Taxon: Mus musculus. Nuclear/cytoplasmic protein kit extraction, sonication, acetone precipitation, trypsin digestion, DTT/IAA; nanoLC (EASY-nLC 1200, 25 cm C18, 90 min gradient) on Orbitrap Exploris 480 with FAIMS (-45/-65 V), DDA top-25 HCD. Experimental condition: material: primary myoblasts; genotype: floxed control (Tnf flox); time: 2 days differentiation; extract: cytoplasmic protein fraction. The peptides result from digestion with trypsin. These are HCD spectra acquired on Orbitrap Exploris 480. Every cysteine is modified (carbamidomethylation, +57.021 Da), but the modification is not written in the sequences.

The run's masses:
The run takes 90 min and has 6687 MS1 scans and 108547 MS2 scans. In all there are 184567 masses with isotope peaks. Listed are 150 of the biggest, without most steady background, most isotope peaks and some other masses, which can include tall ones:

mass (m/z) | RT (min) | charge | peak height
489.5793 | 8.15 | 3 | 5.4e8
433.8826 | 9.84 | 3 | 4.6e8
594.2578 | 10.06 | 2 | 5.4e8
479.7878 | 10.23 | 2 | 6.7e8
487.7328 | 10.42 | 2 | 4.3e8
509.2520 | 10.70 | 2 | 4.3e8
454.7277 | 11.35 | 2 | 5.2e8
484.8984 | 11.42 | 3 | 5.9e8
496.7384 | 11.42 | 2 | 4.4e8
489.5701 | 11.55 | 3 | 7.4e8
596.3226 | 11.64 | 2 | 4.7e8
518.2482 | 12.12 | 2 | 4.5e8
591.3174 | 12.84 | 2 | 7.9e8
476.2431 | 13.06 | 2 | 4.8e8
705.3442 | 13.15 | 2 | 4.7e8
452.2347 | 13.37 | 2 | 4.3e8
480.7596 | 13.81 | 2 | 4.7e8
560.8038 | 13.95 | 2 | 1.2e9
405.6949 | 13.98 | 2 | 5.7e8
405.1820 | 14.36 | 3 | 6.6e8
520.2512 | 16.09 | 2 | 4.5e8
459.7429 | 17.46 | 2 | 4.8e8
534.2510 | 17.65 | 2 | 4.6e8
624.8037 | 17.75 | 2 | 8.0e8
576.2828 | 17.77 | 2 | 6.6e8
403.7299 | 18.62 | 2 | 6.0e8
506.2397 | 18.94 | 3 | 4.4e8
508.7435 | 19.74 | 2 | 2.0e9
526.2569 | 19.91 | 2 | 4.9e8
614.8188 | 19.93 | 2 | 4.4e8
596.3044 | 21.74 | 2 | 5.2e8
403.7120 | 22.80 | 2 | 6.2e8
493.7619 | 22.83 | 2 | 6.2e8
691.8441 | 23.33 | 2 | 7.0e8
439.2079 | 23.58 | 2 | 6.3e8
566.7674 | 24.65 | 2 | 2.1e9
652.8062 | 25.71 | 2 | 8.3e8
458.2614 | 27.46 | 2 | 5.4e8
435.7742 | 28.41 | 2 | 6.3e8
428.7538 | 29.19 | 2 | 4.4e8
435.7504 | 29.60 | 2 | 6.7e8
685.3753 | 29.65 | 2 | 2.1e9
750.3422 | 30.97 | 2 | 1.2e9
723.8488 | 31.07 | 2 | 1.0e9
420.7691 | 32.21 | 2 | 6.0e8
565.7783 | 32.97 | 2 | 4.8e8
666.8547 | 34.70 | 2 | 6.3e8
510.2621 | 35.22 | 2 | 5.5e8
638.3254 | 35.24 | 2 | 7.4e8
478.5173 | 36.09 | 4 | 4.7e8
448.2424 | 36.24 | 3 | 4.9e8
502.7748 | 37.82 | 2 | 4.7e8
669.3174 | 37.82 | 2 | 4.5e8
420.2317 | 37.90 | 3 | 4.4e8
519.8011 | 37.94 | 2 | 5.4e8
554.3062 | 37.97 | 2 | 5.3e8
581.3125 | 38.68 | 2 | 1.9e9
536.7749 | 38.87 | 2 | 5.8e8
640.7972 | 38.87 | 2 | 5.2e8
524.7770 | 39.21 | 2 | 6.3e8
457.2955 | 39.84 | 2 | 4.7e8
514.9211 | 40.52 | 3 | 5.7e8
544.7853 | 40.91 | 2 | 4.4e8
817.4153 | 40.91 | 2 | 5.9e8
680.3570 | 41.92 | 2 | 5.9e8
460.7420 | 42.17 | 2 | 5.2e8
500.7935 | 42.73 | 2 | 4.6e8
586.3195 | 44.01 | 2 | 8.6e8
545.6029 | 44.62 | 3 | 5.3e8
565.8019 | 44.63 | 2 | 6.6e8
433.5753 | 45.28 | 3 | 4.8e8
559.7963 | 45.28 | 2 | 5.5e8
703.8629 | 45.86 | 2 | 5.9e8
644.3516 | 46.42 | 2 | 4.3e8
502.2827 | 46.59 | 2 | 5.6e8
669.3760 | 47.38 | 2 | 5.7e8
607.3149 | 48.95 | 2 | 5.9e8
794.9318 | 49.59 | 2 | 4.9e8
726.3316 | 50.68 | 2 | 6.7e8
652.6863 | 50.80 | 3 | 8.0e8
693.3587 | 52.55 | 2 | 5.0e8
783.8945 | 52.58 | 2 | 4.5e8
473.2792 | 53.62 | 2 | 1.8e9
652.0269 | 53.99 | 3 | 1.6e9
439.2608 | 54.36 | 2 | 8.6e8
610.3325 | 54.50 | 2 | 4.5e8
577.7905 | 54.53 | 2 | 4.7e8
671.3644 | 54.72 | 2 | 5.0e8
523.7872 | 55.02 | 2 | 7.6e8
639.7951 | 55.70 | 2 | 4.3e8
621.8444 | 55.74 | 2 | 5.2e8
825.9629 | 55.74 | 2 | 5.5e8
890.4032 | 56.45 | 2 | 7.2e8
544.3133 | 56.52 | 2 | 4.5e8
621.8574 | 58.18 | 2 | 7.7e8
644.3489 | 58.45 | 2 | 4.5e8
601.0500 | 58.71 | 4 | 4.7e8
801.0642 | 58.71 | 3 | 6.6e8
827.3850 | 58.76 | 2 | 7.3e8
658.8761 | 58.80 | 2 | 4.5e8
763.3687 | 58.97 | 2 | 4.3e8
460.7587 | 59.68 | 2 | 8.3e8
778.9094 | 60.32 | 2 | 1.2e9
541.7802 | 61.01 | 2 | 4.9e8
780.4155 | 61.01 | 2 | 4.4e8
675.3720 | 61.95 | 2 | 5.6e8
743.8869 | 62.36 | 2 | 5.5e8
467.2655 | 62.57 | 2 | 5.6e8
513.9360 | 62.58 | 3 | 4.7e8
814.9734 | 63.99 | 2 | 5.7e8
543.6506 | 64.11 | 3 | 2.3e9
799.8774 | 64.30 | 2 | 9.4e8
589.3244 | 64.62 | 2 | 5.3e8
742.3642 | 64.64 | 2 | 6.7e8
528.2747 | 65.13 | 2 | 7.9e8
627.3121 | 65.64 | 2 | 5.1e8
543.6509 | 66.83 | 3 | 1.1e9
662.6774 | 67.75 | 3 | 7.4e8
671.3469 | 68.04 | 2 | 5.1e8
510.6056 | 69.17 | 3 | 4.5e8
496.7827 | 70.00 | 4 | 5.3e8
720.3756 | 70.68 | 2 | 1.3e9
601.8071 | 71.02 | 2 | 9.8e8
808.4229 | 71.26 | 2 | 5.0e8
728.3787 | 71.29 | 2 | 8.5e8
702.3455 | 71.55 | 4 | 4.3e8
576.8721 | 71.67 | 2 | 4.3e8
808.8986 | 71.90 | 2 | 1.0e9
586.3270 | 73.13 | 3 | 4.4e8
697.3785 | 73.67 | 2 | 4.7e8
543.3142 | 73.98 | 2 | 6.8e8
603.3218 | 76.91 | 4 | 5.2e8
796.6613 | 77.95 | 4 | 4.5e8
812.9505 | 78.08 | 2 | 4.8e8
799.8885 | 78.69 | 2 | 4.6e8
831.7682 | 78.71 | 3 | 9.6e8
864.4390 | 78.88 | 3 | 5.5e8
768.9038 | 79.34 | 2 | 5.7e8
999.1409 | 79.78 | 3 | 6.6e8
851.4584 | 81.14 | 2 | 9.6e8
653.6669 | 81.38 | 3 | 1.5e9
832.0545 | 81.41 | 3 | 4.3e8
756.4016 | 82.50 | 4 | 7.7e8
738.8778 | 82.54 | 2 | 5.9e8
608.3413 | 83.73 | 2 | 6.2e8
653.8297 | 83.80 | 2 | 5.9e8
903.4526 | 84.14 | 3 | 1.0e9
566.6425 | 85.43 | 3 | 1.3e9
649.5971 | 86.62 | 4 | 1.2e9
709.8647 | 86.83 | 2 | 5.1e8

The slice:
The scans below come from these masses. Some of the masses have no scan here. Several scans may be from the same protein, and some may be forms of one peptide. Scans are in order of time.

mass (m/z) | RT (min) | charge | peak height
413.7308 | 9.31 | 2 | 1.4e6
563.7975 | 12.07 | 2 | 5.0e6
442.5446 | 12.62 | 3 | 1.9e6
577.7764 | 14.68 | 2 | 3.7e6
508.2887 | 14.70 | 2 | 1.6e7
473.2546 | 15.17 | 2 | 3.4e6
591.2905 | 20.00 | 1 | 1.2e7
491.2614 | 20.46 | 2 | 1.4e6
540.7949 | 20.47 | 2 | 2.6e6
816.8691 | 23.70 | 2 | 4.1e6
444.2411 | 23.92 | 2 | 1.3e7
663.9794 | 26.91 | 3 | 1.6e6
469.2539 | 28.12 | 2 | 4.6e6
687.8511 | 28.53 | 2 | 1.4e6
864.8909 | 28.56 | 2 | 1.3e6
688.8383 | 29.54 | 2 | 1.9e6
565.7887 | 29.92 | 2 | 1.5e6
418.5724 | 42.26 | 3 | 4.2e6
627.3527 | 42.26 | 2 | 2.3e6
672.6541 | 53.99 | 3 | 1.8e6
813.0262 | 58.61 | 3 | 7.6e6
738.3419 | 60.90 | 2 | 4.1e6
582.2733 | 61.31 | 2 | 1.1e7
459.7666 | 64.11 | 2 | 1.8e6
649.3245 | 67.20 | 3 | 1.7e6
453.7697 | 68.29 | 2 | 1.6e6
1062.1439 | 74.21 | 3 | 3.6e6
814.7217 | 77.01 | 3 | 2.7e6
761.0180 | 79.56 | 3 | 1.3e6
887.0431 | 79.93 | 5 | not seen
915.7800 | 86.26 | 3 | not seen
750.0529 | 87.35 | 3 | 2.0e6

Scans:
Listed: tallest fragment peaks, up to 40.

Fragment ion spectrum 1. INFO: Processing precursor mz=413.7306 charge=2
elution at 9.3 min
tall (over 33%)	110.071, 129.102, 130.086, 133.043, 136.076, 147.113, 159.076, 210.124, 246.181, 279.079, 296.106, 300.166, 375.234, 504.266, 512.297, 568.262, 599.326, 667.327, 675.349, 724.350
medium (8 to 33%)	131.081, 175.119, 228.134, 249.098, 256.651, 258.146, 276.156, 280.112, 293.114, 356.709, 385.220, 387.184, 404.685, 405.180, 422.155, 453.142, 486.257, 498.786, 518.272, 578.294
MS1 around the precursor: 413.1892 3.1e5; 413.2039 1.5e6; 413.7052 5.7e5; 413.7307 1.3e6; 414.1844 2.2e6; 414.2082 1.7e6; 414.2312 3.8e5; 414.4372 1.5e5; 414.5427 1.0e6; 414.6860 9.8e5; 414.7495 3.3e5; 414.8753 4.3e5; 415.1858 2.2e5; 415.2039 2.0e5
Proposed sequence: GGLSHSLR (high)
Protein: TBC1 domain family member 15 (Tbc1d15, Q9CXF4)
Assignments: {"599.326": "y5", "110.071": "imm H", "375.234": "y3", "512.297": "y4", "300.166": "y5²⁺", "210.124": "b3-H2O", "256.651": "y4²⁺", "175.119": "y1", "356.709": "y6²⁺", "228.134": "b3", "385.220": "y7²⁺"}
Looks chimeric with: TGVYEEK [z=2] - y1 147.113, b2 159.076, b3 258.146, y2 276.156, y4 568.262, y5 667.327, y6 724.350

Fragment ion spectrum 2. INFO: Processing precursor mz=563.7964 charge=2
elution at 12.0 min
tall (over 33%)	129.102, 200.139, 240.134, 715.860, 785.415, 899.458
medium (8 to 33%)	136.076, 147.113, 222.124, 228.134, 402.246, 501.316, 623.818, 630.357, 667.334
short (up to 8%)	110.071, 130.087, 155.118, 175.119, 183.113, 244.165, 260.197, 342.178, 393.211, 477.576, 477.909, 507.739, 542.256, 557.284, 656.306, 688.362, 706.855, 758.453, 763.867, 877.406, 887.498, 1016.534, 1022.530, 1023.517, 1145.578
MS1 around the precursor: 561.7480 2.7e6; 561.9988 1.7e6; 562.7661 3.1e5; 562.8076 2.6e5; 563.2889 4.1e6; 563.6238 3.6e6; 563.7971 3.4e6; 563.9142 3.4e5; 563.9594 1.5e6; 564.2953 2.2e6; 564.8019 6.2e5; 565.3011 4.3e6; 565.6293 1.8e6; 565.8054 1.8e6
Proposed sequence: NINPSTANAPK (high)
Protein: Transcriptional coactivator YAP1 (Yap1, P46938)
Assignments: {"129.102": "y1-H2O", "200.139": "a2", "785.415": "y8", "899.458": "y9", "228.134": "b2", "147.113": "y1", "393.211": "y8²⁺", "342.178": "b3", "688.362": "y7", "244.165": "y2", "542.256": "internal PSTANA", "130.087": "y1-NH3"}
Looks chimeric with: EKPSTEEEKEVGGLR [z=3] - y1 175.119, y4 402.246, y5 501.316, y6 630.357, y7 758.453, y8 887.498, y9 1016.534, y10 1145.578

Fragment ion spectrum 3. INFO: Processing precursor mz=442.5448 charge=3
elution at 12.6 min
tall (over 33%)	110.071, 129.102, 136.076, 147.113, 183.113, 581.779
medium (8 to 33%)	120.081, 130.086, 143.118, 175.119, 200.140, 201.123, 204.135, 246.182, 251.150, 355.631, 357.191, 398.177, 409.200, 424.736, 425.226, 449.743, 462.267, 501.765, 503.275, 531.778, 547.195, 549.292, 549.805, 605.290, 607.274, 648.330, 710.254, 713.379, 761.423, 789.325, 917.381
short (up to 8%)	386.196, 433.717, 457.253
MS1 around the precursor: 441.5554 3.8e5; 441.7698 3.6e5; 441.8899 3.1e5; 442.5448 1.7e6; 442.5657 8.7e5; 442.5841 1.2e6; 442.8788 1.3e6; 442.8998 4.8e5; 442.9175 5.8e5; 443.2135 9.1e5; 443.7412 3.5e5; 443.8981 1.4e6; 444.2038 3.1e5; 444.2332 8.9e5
Proposed sequence: YCRDDIEQVK (high)
Protein: Integrin beta-3 (Itgb3, O54890)
Assignments: {"136.076": "imm Y", "581.779": "y9²⁺", "129.102": "y1-H2O", "147.113": "y1", "357.191": "y6-H2O²⁺", "130.086": "y1-NH3", "710.254": "b5", "355.631": "b5²⁺", "501.765": "y8²⁺", "713.379": "y6-H2O", "246.182": "y2", "547.195": "internal CRDD"}

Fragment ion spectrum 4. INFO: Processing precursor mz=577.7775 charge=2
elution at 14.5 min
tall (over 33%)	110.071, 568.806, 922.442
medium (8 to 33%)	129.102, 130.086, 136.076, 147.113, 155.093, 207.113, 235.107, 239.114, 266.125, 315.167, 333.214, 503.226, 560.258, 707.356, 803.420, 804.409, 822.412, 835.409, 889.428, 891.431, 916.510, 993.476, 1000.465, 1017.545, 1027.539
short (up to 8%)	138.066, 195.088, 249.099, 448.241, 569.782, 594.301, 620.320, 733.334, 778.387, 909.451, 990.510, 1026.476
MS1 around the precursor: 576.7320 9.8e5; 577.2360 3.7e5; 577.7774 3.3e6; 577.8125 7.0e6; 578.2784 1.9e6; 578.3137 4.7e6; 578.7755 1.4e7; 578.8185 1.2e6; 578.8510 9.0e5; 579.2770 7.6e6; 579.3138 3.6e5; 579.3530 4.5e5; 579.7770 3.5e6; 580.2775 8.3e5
Proposed sequence: QHSNPSEEVK (medium)
Protein: TGFB-induced factor homeobox 2-like, X-linked 1 (Tgif2lx2, Q8K5B9), if the peptide is right
Assignments: {"110.071": "imm H", "889.428": "y8", "129.102": "y1-H2O", "147.113": "y1", "266.125": "b2", "130.086": "y1-NH3", "249.099": "b2-NH3", "1026.476": "y9"}
Looks chimeric with: HTLNQIDSVK [z=2] - b2 239.114, y3 333.214, y4 448.241, b5 594.301, b7 822.412, y8 916.510

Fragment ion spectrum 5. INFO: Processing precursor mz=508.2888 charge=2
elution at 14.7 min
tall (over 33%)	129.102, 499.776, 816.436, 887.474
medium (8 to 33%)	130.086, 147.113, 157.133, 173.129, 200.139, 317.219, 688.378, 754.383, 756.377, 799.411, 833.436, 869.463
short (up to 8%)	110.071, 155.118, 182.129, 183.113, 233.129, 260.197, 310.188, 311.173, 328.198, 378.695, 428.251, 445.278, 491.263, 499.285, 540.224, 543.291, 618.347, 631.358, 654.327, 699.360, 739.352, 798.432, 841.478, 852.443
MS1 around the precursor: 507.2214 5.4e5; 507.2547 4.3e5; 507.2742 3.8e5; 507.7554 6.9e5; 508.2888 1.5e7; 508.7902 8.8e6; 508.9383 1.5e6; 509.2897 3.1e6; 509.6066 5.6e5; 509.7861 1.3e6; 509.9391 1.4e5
Proposed sequence: KAQGWQGLK (high)
Protein: Peptidyl-prolyl cis-trans isomerase D (Ppid, Q9CR16)
Assignments: {"129.102": "y1-H2O", "887.474": "y8", "499.776": "precursor-NH3²⁺", "816.436": "y7", "688.378": "y6", "147.113": "y1", "799.411": "y7-NH3", "756.377": "b7", "130.086": "y1-NH3", "869.463": "b8", "317.219": "y3", "200.139": "b2", "852.443": "b8-NH3", "183.113": "b2-NH3", "445.278": "y4", "260.197": "y2", "328.198": "b3", "499.285": "precursor-H2O²⁺", "631.358": "y5", "739.352": "b7-NH3", "310.188": "b3-H2O", "182.129": "b2-H2O", "699.360": "b6", "378.695": "b7²⁺", "428.251": "y4-NH3", "311.173": "b3-NH3"}

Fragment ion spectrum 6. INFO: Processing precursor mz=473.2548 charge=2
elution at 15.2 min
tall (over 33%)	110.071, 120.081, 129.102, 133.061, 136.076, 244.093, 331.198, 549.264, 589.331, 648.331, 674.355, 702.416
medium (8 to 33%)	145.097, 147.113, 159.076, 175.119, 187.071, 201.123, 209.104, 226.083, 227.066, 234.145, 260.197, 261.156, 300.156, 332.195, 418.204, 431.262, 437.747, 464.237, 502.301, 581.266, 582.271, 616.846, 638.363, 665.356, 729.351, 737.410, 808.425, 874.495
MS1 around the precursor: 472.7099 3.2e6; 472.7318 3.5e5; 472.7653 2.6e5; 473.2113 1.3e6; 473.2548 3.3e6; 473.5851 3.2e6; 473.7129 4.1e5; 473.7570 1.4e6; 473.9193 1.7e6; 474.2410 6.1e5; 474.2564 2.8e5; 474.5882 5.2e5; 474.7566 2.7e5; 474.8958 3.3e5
Proposed sequence: DQLSAVANK (high)
Protein: COMM domain-containing protein 9 (Commd9, Q8K2Q0)
Assignments: {"244.093": "b2", "589.331": "y6", "702.416": "y7", "129.102": "y1-H2O", "147.113": "y1", "332.195": "y3", "227.066": "b2-NH3", "261.156": "y2", "502.301": "y5", "431.262": "y4", "226.083": "b2-H2O"}

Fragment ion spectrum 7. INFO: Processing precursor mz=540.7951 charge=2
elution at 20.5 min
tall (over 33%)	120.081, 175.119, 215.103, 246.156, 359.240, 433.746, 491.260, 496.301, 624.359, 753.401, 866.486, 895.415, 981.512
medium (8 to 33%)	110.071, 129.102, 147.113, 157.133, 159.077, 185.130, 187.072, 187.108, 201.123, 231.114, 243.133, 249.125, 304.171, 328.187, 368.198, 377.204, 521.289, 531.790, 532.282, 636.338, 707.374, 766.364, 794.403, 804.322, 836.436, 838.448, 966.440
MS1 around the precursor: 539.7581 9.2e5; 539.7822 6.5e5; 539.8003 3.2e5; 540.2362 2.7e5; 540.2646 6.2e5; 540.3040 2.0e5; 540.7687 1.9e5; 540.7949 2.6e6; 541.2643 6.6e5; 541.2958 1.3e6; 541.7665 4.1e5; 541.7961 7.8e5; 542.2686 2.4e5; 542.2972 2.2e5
Proposed sequence: VDLEQHLAR (high)
Protein: Protein tweety homolog 2 (Ttyh2, Q3TH73)
Assignments: {"433.746": "y7²⁺", "753.401": "y6", "624.359": "y5", "496.301": "y4", "491.260": "y8²⁺", "866.486": "y7", "981.512": "y8", "215.103": "b2", "246.156": "y2", "175.119": "y1", "359.240": "y3", "187.108": "a2", "328.187": "b3", "368.198": "y6-H2O²⁺", "157.133": "internal LA-CO", "110.071": "imm H", "304.171": "y5-NH3²⁺", "531.790": "precursor-H2O²⁺", "532.282": "precursor-NH3²⁺", "377.204": "y6²⁺", "243.133": "internal LE", "185.130": "internal LA"}

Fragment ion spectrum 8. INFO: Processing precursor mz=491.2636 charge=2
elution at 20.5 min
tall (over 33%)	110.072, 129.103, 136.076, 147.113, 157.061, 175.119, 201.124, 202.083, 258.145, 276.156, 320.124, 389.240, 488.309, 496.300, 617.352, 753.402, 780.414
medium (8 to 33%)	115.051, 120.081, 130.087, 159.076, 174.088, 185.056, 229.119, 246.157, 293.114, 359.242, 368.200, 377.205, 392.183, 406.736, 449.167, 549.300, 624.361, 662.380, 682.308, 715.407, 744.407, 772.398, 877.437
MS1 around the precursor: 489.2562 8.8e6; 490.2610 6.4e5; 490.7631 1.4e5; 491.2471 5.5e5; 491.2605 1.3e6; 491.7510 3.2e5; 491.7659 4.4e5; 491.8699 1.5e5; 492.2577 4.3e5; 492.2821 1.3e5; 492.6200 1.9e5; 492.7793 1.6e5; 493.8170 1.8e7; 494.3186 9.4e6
Compared with scan 7, the neutral mass is about 99.06 Da lighter. The two peak together, so the shorter may have broken off the longer in the ion source. Recurring here: that scan's y1, y2, y3, y4, y5, y6 and y6²⁺. Moved by the same mass: that scan's b3 to 229.119 (b2 here).
Proposed sequence: DLEQHLAR (fairly high)
Protein: Protein tweety homolog 2 (Ttyh2, Q3TH73)
Assignments: {"201.124": "a2", "753.402": "y6", "496.300": "y4", "110.072": "imm H", "175.119": "y1", "624.361": "y5", "229.119": "b2", "377.205": "y6²⁺", "368.200": "y6-H2O²⁺", "359.242": "y3", "246.157": "y2"}

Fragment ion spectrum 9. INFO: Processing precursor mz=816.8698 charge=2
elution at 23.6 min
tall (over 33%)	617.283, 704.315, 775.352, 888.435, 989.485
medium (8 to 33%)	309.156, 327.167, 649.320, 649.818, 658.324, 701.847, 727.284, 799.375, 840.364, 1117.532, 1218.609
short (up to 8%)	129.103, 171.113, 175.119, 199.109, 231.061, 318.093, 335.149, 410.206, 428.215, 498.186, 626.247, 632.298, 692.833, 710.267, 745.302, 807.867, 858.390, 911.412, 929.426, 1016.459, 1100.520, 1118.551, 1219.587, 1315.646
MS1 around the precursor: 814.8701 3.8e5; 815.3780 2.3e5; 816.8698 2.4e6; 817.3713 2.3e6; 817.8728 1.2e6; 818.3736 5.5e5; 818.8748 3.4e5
Proposed sequence: DDSPTQTLASPNACR (high)
Protein: TBC1 domain family member 15 (Tbc1d15, Q9CXF4)
Assignments: {"775.352": "y7", "704.315": "y6", "989.485": "y9", "617.283": "y5", "888.435": "y8", "658.324": "y12²⁺", "327.167": "internal PTQ", "1117.532": "y10", "649.818": "y12-NH3²⁺", "649.320": "y12-H2O²⁺", "309.156": "internal PTQ-H2O", "701.847": "y13²⁺", "727.284": "b7-H2O", "840.364": "b8-H2O", "199.109": "internal PT", "1315.646": "y12", "745.302": "b7", "428.215": "internal PTQT", "231.061": "b2", "692.833": "y13-H2O²⁺", "858.390": "b8", "175.119": "y1", "171.113": "internal PT-CO", "498.186": "b5-H2O", "335.149": "y2", "807.867": "precursor-H2O²⁺", "929.426": "b9", "911.412": "b9-H2O", "626.247": "b6-H2O", "1100.520": "y10-NH3", "318.093": "b3", "1016.459": "b10"}

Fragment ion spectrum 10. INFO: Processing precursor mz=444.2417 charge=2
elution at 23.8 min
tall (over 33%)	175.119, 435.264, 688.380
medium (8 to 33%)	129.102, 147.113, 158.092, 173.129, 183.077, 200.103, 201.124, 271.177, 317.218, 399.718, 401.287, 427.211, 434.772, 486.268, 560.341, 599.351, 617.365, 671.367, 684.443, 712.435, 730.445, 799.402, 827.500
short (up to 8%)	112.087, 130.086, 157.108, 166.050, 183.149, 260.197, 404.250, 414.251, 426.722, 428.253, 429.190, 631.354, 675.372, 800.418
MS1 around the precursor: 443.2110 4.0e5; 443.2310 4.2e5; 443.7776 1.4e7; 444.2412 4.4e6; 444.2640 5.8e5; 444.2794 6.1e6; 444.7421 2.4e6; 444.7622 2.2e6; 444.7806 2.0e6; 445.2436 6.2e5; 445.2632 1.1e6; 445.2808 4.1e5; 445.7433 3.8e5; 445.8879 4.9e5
Compared with scan 5, the neutral mass is about 128.09 Da lighter. The peaks in common include that scan's y1, y2, y3, y5 and y6. Shifted by that mass: scan 5's b3 to 200.103 (b2 here).
Proposed sequence: AQGWQGLK (high)
Protein: Peptidyl-prolyl cis-trans isomerase D (Ppid, Q9CR16)
Assignments: {"688.380": "y6", "183.077": "b2-NH3", "200.103": "b2", "799.402": "y7-NH3", "147.113": "y1", "317.218": "y3", "129.102": "y1-H2O", "428.253": "y4-NH3", "130.086": "y1-NH3", "429.190": "internal GWQG", "631.354": "y5", "260.197": "y2"}

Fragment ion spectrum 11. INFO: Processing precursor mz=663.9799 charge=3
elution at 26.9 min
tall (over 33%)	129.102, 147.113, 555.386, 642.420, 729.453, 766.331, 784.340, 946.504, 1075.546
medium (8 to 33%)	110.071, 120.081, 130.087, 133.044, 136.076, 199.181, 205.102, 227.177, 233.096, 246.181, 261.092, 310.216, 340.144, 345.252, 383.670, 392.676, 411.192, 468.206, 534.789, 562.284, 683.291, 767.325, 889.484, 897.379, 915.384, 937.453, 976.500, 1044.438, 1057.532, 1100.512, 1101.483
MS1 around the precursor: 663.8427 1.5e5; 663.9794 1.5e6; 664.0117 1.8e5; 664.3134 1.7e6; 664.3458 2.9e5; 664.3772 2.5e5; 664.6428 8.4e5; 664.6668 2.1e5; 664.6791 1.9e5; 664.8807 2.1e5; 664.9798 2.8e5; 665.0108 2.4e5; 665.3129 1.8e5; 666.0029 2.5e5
Proposed sequence: AMHQSQTMEGCSSPIVVK (high)
Protein: CUGBP Elav-like family member 2 (Celf2, Q9Z0H4)
Assignments: {"946.504": "y9", "729.453": "y7", "784.340": "b7", "1075.546": "y10", "766.331": "b7-H2O", "555.386": "y5", "147.113": "y1", "129.102": "y1-H2O", "642.420": "y6", "110.071": "imm H", "683.291": "b6", "889.484": "y8", "915.384": "b8", "392.676": "b7²⁺", "767.325": "b7-NH3", "383.670": "b7-H2O²⁺", "345.252": "y3", "246.181": "y2", "133.044": "imm C(cam)", "1044.438": "b9", "130.087": "y1-NH3", "1057.532": "y10-H2O", "897.379": "b8-H2O", "468.206": "b4", "261.092": "internal ME", "233.096": "internal TM", "310.216": "internal PIV", "340.144": "b3", "205.102": "internal TM-CO"}

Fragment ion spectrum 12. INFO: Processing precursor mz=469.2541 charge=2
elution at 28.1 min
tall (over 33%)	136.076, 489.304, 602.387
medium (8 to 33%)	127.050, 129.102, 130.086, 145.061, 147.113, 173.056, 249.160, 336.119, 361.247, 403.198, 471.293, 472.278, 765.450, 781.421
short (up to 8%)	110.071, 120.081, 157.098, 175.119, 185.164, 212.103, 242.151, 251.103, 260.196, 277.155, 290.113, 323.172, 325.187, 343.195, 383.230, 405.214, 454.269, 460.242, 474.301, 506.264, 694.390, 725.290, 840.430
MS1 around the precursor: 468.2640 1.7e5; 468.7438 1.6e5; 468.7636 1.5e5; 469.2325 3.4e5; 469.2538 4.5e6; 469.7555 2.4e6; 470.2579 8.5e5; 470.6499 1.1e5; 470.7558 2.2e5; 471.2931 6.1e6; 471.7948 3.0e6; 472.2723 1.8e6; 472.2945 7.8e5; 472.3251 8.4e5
Proposed sequence: GDYIQTLK (high)
Protein: Protein tweety homolog 2 (Ttyh2, Q3TH73)
Assignments: {"136.076": "imm Y", "602.387": "y5", "489.304": "y4", "765.450": "y6", "129.102": "y1-H2O", "147.113": "y1", "249.160": "internal YI-CO", "472.278": "y4-NH3", "145.061": "a2", "173.056": "b2", "471.293": "y4-H2O", "361.247": "y3", "336.119": "b3", "130.086": "y1-NH3", "260.196": "y2", "383.230": "y6²⁺", "343.195": "internal IQT", "277.155": "internal YI", "242.151": "internal IQ", "405.214": "internal YIQ", "325.187": "internal IQT-H2O", "506.264": "internal YIQT"}

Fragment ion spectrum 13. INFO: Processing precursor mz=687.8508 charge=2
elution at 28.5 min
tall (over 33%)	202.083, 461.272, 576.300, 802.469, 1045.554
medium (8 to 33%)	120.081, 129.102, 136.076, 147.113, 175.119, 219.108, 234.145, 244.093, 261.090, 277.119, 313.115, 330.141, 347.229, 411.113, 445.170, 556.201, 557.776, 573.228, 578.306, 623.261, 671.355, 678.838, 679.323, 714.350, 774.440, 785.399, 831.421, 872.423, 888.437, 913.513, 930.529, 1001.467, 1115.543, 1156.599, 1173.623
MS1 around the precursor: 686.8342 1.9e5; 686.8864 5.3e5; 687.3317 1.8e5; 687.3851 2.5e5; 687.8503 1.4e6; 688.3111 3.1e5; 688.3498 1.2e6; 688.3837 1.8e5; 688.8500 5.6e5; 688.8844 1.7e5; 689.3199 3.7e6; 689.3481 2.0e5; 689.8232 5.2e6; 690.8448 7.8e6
Proposed sequence: SNQDQILN[Deamidated]NLSK (fairly high) / SNQDQILNN[Deamidated]LSK (very low)
These differ only in where the modification sits.
Protein: Procollagen C-endopeptidase enhancer 1 (Pcolce, Q61398)
Assignments under the best match: {"576.300": "y5", "802.469": "y7", "1045.554": "y9", "202.083": "b2", "461.272": "y4", "234.145": "y2", "129.102": "y1-H2O", "147.113": "y1", "930.529": "y8", "445.170": "b4", "578.306": "y10-H2O²⁺", "347.229": "y3", "244.093": "internal QD", "313.115": "b3-NH3", "573.228": "b5", "1156.599": "y10-NH3", "330.141": "b3", "556.201": "b5-NH3", "1173.623": "y10", "678.838": "precursor-H2O²⁺"}

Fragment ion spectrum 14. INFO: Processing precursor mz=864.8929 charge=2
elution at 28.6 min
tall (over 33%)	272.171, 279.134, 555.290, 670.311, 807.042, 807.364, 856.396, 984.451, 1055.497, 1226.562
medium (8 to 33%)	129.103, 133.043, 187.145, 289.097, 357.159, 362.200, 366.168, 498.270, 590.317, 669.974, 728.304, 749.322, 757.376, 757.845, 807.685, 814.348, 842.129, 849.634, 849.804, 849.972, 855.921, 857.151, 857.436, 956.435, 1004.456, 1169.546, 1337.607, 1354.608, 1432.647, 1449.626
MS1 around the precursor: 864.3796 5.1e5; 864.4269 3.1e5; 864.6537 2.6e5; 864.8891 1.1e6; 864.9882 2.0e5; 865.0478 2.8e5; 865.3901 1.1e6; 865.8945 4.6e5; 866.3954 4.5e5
Proposed sequence: LTCQGNAQWDGPEPR (high)
Protein: Sushi, von Willebrand factor type A, EGF and pentraxin domain-containing protein 1 (Svep1, A2AVA0)
Assignments: {"856.396": "y7", "555.290": "y5", "1226.562": "y11", "984.451": "y8", "670.311": "y6", "272.171": "y2", "1055.497": "y9", "289.097": "internal CQ", "1354.608": "y12", "133.043": "imm C(cam)", "357.159": "b3-H2O", "1169.546": "y10", "749.322": "y13-NH3²⁺", "187.145": "a2", "498.270": "y4", "1337.607": "y12-NH3", "728.304": "b7-NH3"}

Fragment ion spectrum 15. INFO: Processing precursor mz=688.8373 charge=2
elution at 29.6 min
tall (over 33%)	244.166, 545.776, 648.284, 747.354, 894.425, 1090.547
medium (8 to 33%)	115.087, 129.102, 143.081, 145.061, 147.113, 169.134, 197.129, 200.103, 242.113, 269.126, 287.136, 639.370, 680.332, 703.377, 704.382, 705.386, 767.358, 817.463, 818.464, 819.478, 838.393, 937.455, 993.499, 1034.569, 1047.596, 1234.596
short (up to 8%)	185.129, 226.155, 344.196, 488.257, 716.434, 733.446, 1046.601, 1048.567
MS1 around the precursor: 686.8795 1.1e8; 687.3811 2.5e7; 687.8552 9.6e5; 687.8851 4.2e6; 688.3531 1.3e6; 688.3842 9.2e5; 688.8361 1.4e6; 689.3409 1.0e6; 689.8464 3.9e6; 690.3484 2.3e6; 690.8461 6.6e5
Proposed sequence: AAGSPVFVCQANR (fairly high)
Protein: Sushi, von Willebrand factor type A, EGF and pentraxin domain-containing protein 1 (Svep1, A2AVA0)
Assignments: {"1090.547": "y9", "894.425": "y7", "545.776": "y9²⁺", "747.354": "y6", "648.284": "y5", "143.081": "b2", "169.134": "internal PV-CO", "200.103": "b3", "197.129": "internal PV", "993.499": "y8", "287.136": "b4", "115.087": "a2", "242.113": "internal GSP", "1234.596": "y11", "680.332": "precursor-NH3²⁺", "269.126": "b4-H2O", "145.061": "internal GS", "488.257": "y4", "344.196": "internal PVF"}

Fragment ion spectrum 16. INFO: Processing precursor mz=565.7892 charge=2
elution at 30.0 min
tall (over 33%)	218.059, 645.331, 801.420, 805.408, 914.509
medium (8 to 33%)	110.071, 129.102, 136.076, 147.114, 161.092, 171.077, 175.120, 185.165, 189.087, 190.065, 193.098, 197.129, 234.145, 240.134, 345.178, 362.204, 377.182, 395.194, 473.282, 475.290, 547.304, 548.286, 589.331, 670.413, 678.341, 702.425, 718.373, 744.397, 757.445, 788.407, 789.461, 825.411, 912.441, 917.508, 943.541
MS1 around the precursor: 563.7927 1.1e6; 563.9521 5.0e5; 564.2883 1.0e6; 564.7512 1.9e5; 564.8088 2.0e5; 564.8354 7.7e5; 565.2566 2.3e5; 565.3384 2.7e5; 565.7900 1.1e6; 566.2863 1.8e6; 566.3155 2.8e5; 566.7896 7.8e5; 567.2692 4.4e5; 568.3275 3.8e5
Proposed sequence: [Gln->pyro-Glu]-QLTSENLQSK (high)
Protein: Electron transfer flavoprotein-ubiquinone oxidoreductase, mitochondrial (Etfdh, Q921G7)
Assignments: {"805.408": "y7", "718.373": "y6", "589.331": "y5", "234.145": "y2", "147.114": "y1", "197.129": "a2", "129.102": "y1-H2O", "475.290": "y4", "362.204": "y3", "345.178": "y3-NH3", "395.194": "b4-H2O"}

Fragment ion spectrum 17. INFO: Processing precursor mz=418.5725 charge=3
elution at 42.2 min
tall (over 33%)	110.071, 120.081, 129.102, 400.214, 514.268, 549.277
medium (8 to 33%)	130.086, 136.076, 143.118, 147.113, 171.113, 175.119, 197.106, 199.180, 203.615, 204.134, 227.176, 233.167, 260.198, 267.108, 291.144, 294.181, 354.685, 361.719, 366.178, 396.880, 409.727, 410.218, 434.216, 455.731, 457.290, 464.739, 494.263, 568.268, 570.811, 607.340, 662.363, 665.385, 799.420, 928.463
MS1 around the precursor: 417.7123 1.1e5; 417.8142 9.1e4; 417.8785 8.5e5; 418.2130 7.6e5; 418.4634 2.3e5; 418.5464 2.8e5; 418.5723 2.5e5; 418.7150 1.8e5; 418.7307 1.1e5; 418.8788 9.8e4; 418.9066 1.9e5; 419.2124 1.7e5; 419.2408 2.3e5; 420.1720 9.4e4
Proposed sequence: IIVEHISTWR (high)
Protein: COMM domain-containing protein 9 (Commd9, Q8K2Q0)
Assignments: {"400.214": "y6²⁺", "110.071": "imm H", "549.277": "y4", "514.268": "y8²⁺", "199.180": "a2", "662.363": "y5", "570.811": "y9²⁺", "799.420": "y6", "928.463": "y7", "366.178": "internal VEH", "175.119": "y1", "464.739": "y7²⁺", "227.176": "b2", "455.731": "y7-H2O²⁺"}

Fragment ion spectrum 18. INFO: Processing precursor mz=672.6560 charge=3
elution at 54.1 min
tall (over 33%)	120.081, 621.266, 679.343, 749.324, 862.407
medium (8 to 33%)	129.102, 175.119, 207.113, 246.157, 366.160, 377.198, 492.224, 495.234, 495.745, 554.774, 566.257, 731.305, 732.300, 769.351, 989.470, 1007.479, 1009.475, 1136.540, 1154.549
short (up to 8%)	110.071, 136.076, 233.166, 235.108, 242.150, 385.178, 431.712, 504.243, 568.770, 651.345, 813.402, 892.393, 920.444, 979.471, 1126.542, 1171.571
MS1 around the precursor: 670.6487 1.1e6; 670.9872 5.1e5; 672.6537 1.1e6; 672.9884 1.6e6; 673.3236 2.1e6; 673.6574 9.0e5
Proposed sequence: ALHEDLPSGSFIQEDMAR (high)
Protein: Sushi, von Willebrand factor type A, EGF and pentraxin domain-containing protein 1 (Svep1, A2AVA0)
Assignments: {"749.324": "y6", "120.081": "imm F", "679.343": "b6", "621.266": "y5", "862.407": "y7", "989.470": "b10-H2O", "1154.549": "b11", "1007.479": "b10", "492.224": "y4", "732.300": "y6-NH3", "566.257": "b5", "377.198": "y3", "207.113": "internal SF-CO", "1136.540": "b11-H2O", "495.234": "b10-H2O²⁺", "1009.475": "y8", "175.119": "y1", "366.160": "y6-H2O²⁺", "246.157": "y2", "920.444": "b9", "110.071": "imm H", "504.243": "b10²⁺", "651.345": "a6", "235.108": "internal SF", "568.770": "b11-H2O²⁺", "431.712": "y7²⁺", "242.150": "internal IQ"}

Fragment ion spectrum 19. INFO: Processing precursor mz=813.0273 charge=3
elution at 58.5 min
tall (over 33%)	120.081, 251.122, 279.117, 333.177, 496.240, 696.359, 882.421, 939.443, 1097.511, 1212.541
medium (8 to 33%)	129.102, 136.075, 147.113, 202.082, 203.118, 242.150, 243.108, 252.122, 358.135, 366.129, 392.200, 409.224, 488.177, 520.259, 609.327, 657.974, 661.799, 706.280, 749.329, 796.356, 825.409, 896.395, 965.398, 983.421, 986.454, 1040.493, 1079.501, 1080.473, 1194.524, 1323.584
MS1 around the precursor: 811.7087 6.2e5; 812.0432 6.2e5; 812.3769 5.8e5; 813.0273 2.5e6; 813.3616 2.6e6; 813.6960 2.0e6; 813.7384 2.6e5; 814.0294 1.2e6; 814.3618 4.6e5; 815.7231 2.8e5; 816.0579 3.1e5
Proposed sequence: FMIQGGDFSNQN[Deamidated]GTGGESIYGEK (high)
Protein: Peptidyl-prolyl cis-trans isomerase D (Ppid, Q9CR16)
Assignments: {"279.117": "b2", "939.443": "y9", "1212.541": "y12", "251.122": "a2", "496.240": "y4", "120.081": "imm F", "882.421": "y8", "333.177": "y3", "696.359": "y6", "1097.511": "y11", "1040.493": "y10", "661.799": "y13-H2O²⁺", "1194.524": "y12-H2O", "242.150": "internal IQ", "147.113": "y1", "392.200": "b3", "749.329": "b7", "520.259": "b4", "896.395": "b8", "609.327": "y5", "1079.501": "y11-H2O", "358.135": "internal NQN[Deamidated]", "129.102": "y1-H2O", "243.108": "internal NQ", "983.421": "b9", "202.082": "internal SN", "136.075": "imm Y"}

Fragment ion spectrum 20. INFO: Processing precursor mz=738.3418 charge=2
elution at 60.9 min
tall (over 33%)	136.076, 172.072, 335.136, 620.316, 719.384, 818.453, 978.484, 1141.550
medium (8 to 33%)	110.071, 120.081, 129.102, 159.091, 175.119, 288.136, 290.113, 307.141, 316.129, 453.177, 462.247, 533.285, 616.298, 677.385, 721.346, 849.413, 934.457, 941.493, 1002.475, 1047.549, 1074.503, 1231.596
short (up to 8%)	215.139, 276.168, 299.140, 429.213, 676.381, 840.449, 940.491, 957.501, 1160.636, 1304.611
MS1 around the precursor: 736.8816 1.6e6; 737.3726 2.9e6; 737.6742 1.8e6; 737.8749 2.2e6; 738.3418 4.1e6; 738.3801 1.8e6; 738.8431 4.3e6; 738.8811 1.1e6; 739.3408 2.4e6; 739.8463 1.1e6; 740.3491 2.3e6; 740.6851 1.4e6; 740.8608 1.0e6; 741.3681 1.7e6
Proposed sequence: GNYYCVVSAWTR (high)
Protein: Prostaglandin F2 receptor negative regulator (Ptgfrn, Q9WV91)
Assignments: {"978.484": "y8", "136.076": "imm Y", "719.384": "y6", "620.316": "y5", "1141.550": "y9", "818.453": "y7", "335.136": "b3", "172.072": "b2", "175.119": "y1", "533.285": "y4", "288.136": "internal WT", "462.247": "y3", "159.091": "imm W", "307.141": "a3", "1304.611": "y10", "276.168": "y2"}
Looks chimeric with: WELLQQVDTSTR [z=2] - b2 316.129, b3 429.213, y8 934.457, y9 1047.549, y10 1160.636

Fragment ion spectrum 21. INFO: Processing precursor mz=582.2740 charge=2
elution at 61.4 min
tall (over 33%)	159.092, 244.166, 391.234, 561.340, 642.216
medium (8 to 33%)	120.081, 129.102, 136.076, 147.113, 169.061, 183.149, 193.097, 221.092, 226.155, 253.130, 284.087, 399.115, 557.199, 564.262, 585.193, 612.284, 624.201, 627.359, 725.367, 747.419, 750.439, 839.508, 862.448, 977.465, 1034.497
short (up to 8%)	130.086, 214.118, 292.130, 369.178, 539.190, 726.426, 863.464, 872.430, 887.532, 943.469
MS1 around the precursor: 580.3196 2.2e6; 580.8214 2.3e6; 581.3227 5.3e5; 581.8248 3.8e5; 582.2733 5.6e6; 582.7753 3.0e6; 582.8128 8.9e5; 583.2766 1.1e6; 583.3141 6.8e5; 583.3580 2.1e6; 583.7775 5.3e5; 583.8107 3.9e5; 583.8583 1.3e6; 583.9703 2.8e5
Proposed sequence: EGDDWGIFPK (high)
Protein: Peptidyl-prolyl cis-trans isomerase D (Ppid, Q9CR16)
Assignments: {"244.166": "y2", "561.340": "y5", "159.092": "imm W", "391.234": "y3", "642.216": "b6-H2O", "747.419": "y6", "147.113": "y1", "120.081": "imm F", "284.087": "b3-H2O", "585.193": "b5-H2O", "226.155": "y2-H2O", "399.115": "b4-H2O", "129.102": "y1-H2O", "169.061": "b2-H2O", "862.448": "y7", "1034.497": "y9", "977.465": "y8", "130.086": "y1-NH3"}

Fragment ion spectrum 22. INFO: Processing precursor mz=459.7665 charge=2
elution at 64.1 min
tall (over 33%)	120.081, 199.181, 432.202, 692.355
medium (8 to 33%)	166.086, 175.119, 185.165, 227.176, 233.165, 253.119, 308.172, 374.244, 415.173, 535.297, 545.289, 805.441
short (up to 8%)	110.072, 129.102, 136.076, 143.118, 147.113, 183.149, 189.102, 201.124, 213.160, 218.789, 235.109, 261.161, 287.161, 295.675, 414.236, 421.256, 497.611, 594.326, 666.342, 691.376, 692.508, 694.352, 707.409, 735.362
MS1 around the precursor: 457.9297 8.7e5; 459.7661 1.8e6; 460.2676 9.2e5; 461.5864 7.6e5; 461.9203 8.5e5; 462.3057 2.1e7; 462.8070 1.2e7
Proposed sequence: LLFLPCR (fairly high)
Protein: Cytosolic arginine sensor for mTORC1 subunit 1 (Castor1, Q9CWQ8)
Assignments: {"692.355": "y5", "199.181": "a2", "432.202": "y3", "120.081": "imm F", "227.176": "b2", "545.289": "y4", "415.173": "y3-NH3", "233.165": "internal LF-CO", "805.441": "y6", "175.119": "y1", "374.244": "b3", "261.161": "internal LF"}

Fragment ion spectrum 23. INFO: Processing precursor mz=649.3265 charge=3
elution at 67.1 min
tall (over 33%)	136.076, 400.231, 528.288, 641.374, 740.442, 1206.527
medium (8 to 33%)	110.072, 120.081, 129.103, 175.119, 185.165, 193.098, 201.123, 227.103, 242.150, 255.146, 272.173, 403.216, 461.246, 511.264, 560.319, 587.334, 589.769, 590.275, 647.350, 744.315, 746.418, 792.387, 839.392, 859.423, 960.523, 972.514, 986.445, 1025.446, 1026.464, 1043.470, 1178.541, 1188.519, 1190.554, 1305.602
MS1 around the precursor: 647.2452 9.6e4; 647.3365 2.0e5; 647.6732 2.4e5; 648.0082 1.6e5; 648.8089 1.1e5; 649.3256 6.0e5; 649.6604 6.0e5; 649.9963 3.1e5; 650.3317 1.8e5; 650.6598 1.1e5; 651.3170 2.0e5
Proposed sequence: EVAFHCLEGYVLQGAPR (high)
Protein: Sushi, von Willebrand factor type A, EGF and pentraxin domain-containing protein 1 (Svep1, A2AVA0)
Assignments: {"641.374": "y6", "136.076": "imm Y", "528.288": "y5", "400.231": "y4", "1206.527": "b10", "740.442": "y7", "1043.470": "b9", "120.081": "imm F", "1305.602": "b11", "201.123": "a2", "511.264": "y5-NH3", "1025.446": "b9-H2O", "255.146": "y2-NH3", "1188.519": "b10-H2O", "272.173": "y2", "110.072": "imm H", "960.523": "y9", "242.150": "internal LQ", "175.119": "y1", "986.445": "b8", "744.315": "b6", "859.423": "y15²⁺", "839.392": "b7-H2O"}

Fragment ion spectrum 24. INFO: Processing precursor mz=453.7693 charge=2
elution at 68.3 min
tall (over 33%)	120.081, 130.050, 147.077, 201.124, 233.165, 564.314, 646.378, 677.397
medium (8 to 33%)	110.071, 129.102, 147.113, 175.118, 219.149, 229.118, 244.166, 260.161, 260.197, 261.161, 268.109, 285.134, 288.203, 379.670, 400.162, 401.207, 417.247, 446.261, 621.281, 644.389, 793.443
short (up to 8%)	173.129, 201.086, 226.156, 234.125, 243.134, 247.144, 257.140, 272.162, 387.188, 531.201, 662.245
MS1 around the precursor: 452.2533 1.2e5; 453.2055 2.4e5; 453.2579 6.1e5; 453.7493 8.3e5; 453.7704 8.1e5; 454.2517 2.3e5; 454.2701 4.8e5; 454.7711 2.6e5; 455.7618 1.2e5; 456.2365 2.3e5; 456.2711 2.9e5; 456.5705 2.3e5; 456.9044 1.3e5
Proposed sequence: LFSLADLK (high)
Protein: TBC1 domain family member 15 (Tbc1d15, Q9CXF4)
Assignments: {"120.081": "imm F", "646.378": "y6", "233.165": "a2", "793.443": "y7", "260.197": "y2", "147.113": "y1", "129.102": "y1-H2O", "261.161": "b2", "446.261": "y4", "387.188": "internal SLAD", "272.162": "internal SLA"}

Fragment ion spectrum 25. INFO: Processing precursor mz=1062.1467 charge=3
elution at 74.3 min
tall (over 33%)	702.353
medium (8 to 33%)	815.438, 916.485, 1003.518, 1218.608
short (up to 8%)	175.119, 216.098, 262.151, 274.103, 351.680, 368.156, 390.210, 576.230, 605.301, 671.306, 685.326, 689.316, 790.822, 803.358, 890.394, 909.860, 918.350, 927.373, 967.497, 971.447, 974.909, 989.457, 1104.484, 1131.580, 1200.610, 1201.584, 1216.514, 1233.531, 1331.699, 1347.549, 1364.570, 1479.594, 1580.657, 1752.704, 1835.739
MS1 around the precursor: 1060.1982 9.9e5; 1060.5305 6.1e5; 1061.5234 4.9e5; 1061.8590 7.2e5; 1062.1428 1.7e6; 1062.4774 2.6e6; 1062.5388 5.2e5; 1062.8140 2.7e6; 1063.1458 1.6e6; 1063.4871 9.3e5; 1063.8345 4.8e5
Proposed sequence: TPDDFLNSVDEMDTGDTISQSTLPSQQSR (high)
Protein: Transcriptional coactivator YAP1 (Yap1, P46938)
Assignments: {"702.353": "y6", "1218.608": "y11", "1003.518": "y9", "815.438": "y7", "916.485": "y8", "1131.580": "y10", "989.457": "b9", "1233.531": "b11", "689.316": "b6", "1479.594": "b13", "216.098": "internal SQ", "1104.484": "b10", "971.447": "b9-H2O", "803.358": "b7", "1364.570": "b12", "351.680": "y6²⁺", "1331.699": "y12", "1835.739": "b17-H2O", "390.210": "y3", "576.230": "b5", "262.151": "y2", "685.326": "y6-NH3", "890.394": "b8", "605.301": "y5", "1201.584": "y11-NH3", "274.103": "internal DTG", "175.119": "y1", "1752.704": "b16", "1200.610": "y11-H2O", "1580.657": "b14", "1347.549": "b12-NH3", "1216.514": "b11-NH3", "671.306": "b6-H2O"}

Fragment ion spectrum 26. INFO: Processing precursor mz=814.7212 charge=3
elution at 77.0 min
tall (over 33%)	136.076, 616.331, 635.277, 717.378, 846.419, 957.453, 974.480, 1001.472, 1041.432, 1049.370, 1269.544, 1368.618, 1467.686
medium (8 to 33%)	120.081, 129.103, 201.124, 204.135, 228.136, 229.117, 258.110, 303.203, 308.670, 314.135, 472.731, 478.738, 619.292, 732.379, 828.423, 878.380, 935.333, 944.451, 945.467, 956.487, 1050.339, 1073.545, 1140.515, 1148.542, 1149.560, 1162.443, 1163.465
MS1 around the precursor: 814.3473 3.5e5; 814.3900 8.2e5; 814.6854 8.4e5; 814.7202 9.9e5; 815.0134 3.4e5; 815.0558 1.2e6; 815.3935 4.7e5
Proposed sequence: LDYSYDHFLDVVQETPTDVGK isolated at M+1 (high)
Protein: Sushi, von Willebrand factor type A, EGF and pentraxin domain-containing protein 1 (Svep1, A2AVA0)
Assignments: {"616.331": "y6", "1269.544": "b10", "1368.618": "b11", "846.419": "y8", "957.453": "y9-NH3", "717.378": "y7", "136.076": "imm Y", "974.480": "y9", "635.277": "b10²⁺", "1041.432": "b8", "1467.686": "b12", "120.081": "imm F", "478.738": "y9-H2O²⁺", "1073.545": "y10", "229.117": "b2", "303.203": "y3", "129.103": "y1-H2O", "314.135": "internal PTD", "228.136": "internal VQ", "201.124": "a2", "204.135": "y2", "308.670": "y6²⁺", "258.110": "internal QE"}

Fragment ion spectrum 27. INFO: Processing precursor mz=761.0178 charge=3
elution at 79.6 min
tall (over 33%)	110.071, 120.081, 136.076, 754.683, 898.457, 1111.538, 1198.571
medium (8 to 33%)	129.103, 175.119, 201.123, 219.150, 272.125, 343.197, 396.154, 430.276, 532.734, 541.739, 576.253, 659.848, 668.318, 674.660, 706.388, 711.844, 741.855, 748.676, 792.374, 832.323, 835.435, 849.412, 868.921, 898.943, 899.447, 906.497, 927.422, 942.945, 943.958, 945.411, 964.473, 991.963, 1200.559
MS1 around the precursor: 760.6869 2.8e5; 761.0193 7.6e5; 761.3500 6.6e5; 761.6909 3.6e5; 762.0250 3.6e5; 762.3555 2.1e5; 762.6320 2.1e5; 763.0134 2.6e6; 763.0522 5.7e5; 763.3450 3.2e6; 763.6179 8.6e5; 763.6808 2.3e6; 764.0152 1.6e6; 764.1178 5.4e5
Proposed sequence: EEHCYLLHSFEEFEALAR isolated at M+1 (high)
Protein: Sushi, von Willebrand factor type A, EGF and pentraxin domain-containing protein 1 (Svep1, A2AVA0)
Assignments: {"110.071": "imm H", "754.683": "precursor-H2O³⁺", "1198.571": "y10", "120.081": "imm F", "136.076": "imm Y", "1111.538": "y9", "674.660": "y16³⁺", "945.411": "b7", "964.473": "y8", "668.318": "y11²⁺", "532.734": "b8-H2O²⁺", "835.435": "y7", "541.739": "b8²⁺", "175.119": "y1", "576.253": "b9-H2O²⁺", "706.388": "y6", "942.945": "y15²⁺", "832.323": "b6", "430.276": "y4", "396.154": "b3"}

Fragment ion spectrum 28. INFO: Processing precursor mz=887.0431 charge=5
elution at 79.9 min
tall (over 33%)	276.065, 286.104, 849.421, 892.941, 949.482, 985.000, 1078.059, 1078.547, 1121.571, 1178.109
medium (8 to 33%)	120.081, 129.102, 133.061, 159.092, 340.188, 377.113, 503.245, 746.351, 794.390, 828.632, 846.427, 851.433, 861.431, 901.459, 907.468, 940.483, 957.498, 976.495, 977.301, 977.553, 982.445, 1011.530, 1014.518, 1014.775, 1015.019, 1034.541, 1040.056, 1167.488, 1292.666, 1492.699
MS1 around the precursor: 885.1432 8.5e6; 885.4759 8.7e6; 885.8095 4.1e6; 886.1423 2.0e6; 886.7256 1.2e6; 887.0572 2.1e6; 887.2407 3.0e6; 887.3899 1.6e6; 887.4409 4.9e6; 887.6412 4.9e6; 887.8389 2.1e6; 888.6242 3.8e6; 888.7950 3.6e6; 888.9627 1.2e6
Proposed sequence: DCTPIEYPKPDGQISFDLLSSVALSGTNHEHDQPAHLTLK (fairly high)
Protein: Electron transfer flavoprotein-ubiquinone oxidoreductase, mitochondrial (Etfdh, Q921G7)
Assignments: {"985.000": "y18²⁺", "1121.571": "y21²⁺", "892.941": "y16²⁺", "949.482": "y17²⁺", "849.421": "y15²⁺", "276.065": "b2", "1078.059": "y20²⁺", "1178.109": "y22²⁺", "1034.541": "y19²⁺", "377.113": "b3", "120.081": "imm F", "129.102": "y1-H2O", "982.445": "b17²⁺", "976.495": "y18-NH3²⁺", "340.188": "internal PIE", "940.483": "y17-H2O²⁺"}

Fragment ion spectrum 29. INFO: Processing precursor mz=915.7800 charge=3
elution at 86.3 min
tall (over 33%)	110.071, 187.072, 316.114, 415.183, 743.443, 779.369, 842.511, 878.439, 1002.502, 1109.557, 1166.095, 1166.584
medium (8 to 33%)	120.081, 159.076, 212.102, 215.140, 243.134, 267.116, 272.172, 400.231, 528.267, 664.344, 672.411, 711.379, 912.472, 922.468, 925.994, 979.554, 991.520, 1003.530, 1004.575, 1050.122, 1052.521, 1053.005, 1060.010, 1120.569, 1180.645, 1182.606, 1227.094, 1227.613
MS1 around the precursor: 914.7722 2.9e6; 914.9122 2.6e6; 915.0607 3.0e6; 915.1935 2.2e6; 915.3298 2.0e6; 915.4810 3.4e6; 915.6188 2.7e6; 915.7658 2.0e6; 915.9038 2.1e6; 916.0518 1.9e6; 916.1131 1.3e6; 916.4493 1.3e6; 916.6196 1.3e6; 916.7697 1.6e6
Proposed sequence: DAEVIVDWRPLDDALDSSSILCAGK (fairly high)
Protein: TBC1 domain family member 15 (Tbc1d15, Q9CXF4)
Assignments: {"316.114": "b3", "415.183": "b4", "1002.502": "y18²⁺", "1166.095": "y21²⁺", "187.072": "b2", "1060.010": "y19²⁺", "922.468": "y9", "1227.094": "b22-H2O²⁺", "159.076": "a2", "528.267": "b5"}

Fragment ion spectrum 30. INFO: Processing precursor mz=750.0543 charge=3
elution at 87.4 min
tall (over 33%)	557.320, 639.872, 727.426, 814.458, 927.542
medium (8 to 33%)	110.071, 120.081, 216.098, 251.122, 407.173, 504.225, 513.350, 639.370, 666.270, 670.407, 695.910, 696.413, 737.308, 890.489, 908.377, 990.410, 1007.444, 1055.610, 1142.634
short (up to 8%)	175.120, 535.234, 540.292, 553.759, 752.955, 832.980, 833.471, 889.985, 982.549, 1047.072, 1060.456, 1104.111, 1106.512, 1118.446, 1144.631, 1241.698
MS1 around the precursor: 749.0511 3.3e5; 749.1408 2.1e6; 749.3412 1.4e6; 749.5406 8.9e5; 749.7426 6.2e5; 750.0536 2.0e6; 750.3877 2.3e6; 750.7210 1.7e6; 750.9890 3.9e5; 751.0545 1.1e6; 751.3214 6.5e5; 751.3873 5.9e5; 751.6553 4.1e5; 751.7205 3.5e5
Proposed sequence: FMQQMAGNVVSQLSGLPVWR (high)
Protein: Protein tweety homolog 2 (Ttyh2, Q3TH73)
Assignments: {"814.458": "y7", "557.320": "y4", "727.426": "y6", "927.542": "y8", "1142.634": "y10", "1007.444": "b9", "120.081": "imm F", "908.377": "b8", "216.098": "internal SQ", "1055.610": "y9", "737.308": "b6", "251.122": "a2", "990.410": "b9-NH3", "666.270": "b5", "670.407": "y5", "407.173": "b3", "175.120": "y1", "1106.512": "b10", "535.234": "b4", "1241.698": "y11", "540.292": "y4-NH3"}

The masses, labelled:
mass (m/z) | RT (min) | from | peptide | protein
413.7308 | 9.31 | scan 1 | GGLSHSLR | Tbc1d15
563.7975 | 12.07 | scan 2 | NINPSTANAPK | Yap1
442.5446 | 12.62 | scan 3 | YCRDDIEQVK | Itgb3
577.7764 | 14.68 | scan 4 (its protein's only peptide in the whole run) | QHSNPSEEVK (uncertain) | Tgif2lx2, if the peptide is right (rests on one peptide)
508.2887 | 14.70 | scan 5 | KAQGWQGLK | Ppid
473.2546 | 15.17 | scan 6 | DQLSAVANK | Commd9
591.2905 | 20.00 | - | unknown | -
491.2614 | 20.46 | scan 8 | DLEQHLAR | Ttyh2
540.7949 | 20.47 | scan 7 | VDLEQHLAR | Ttyh2
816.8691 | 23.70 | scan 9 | DDSPTQTLASPNACR | Tbc1d15
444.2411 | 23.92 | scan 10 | AQGWQGLK | Ppid
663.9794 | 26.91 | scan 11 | AMHQSQTMEGCSSPIVVK | Celf2
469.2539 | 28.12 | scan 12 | GDYIQTLK | Ttyh2
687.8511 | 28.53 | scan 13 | SNQDQILN[Deamidated]NLSK (site uncertain) | Pcolce
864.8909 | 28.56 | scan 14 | LTCQGNAQWDGPEPR | Svep1
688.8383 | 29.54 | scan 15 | AAGSPVFVCQANR | Svep1
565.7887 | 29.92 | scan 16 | [Gln->pyro-Glu]-QLTSENLQSK | Etfdh
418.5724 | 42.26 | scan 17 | IIVEHISTWR | Commd9
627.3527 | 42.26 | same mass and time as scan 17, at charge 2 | IIVEHISTWR | Commd9
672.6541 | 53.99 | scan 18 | ALHEDLPSGSFIQEDMAR | Svep1
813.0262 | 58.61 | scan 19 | FMIQGGDFSNQN[Deamidated]GTGGESIYGEK | Ppid
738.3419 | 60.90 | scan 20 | GNYYCVVSAWTR | Ptgfrn
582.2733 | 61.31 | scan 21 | EGDDWGIFPK | Ppid
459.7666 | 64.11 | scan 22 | LLFLPCR | Castor1
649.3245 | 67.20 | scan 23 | EVAFHCLEGYVLQGAPR | Svep1
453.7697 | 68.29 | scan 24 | LFSLADLK | Tbc1d15
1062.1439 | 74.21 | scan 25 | TPDDFLNSVDEMDTGDTISQSTLPSQQSR | Yap1
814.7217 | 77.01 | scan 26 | LDYSYDHFLDVVQETPTDVGK isolated at M+1 | Svep1
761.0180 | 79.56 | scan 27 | EEHCYLLHSFEEFEALAR isolated at M+1 | Svep1
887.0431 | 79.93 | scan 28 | DCTPIEYPKPDGQISFDLLSSVALSGTNHEHDQPAHLTLK | Etfdh
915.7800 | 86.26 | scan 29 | DAEVIVDWRPLDDALDSSSILCAGK | Tbc1d15
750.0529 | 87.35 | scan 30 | FMQQMAGNVVSQLSGLPVWR | Ttyh2

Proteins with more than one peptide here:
- Scans 1, 9, 24 and 29: 4 peptides of TBC1 domain family member 15 (Tbc1d15, Q9CXF4). These scans cover residues 44-68, 129-136, 328-335 and 653-667 of its 671 residues.
- Scans 2 and 25: 2 peptides of Transcriptional coactivator YAP1 (Yap1, P46938). These scans cover residues 317-327 and 397-425 of its 488 residues.
- Scans 5, 10, 19 and 21: 4 peptides of Peptidyl-prolyl cis-trans isomerase D (Ppid, Q9CR16). These scans cover residues 80-102, 186-195 and 313-321 of its 370 residues.
- Scans 6 and 17: 2 peptides of COMM domain-containing protein 9 (Commd9, Q8K2Q0). These scans cover residues 101-110 and 190-198 of its 198 residues.
- Scans 7, 8, 12 and 30: 4 peptides of Protein tweety homolog 2 (Ttyh2, Q3TH73). These scans cover residues 148-156 and 165-192 of its 532 residues.
- Scans 14, 15, 18, 23, 26 and 27: 6 peptides of Sushi, von Willebrand factor type A, EGF and pentraxin domain-containing protein 1 (Svep1, A2AVA0). These scans cover residues 241-258, 260-277, 479-493, 876-896, 2236-2248 and 2909-2925 of its 3567 residues.
- Scans 16 and 28: 2 peptides of Electron transfer flavoprotein-ubiquinone oxidoreductase, mitochondrial (Etfdh, Q921G7). These scans cover residues 416-425 and 500-539 of its 616 residues.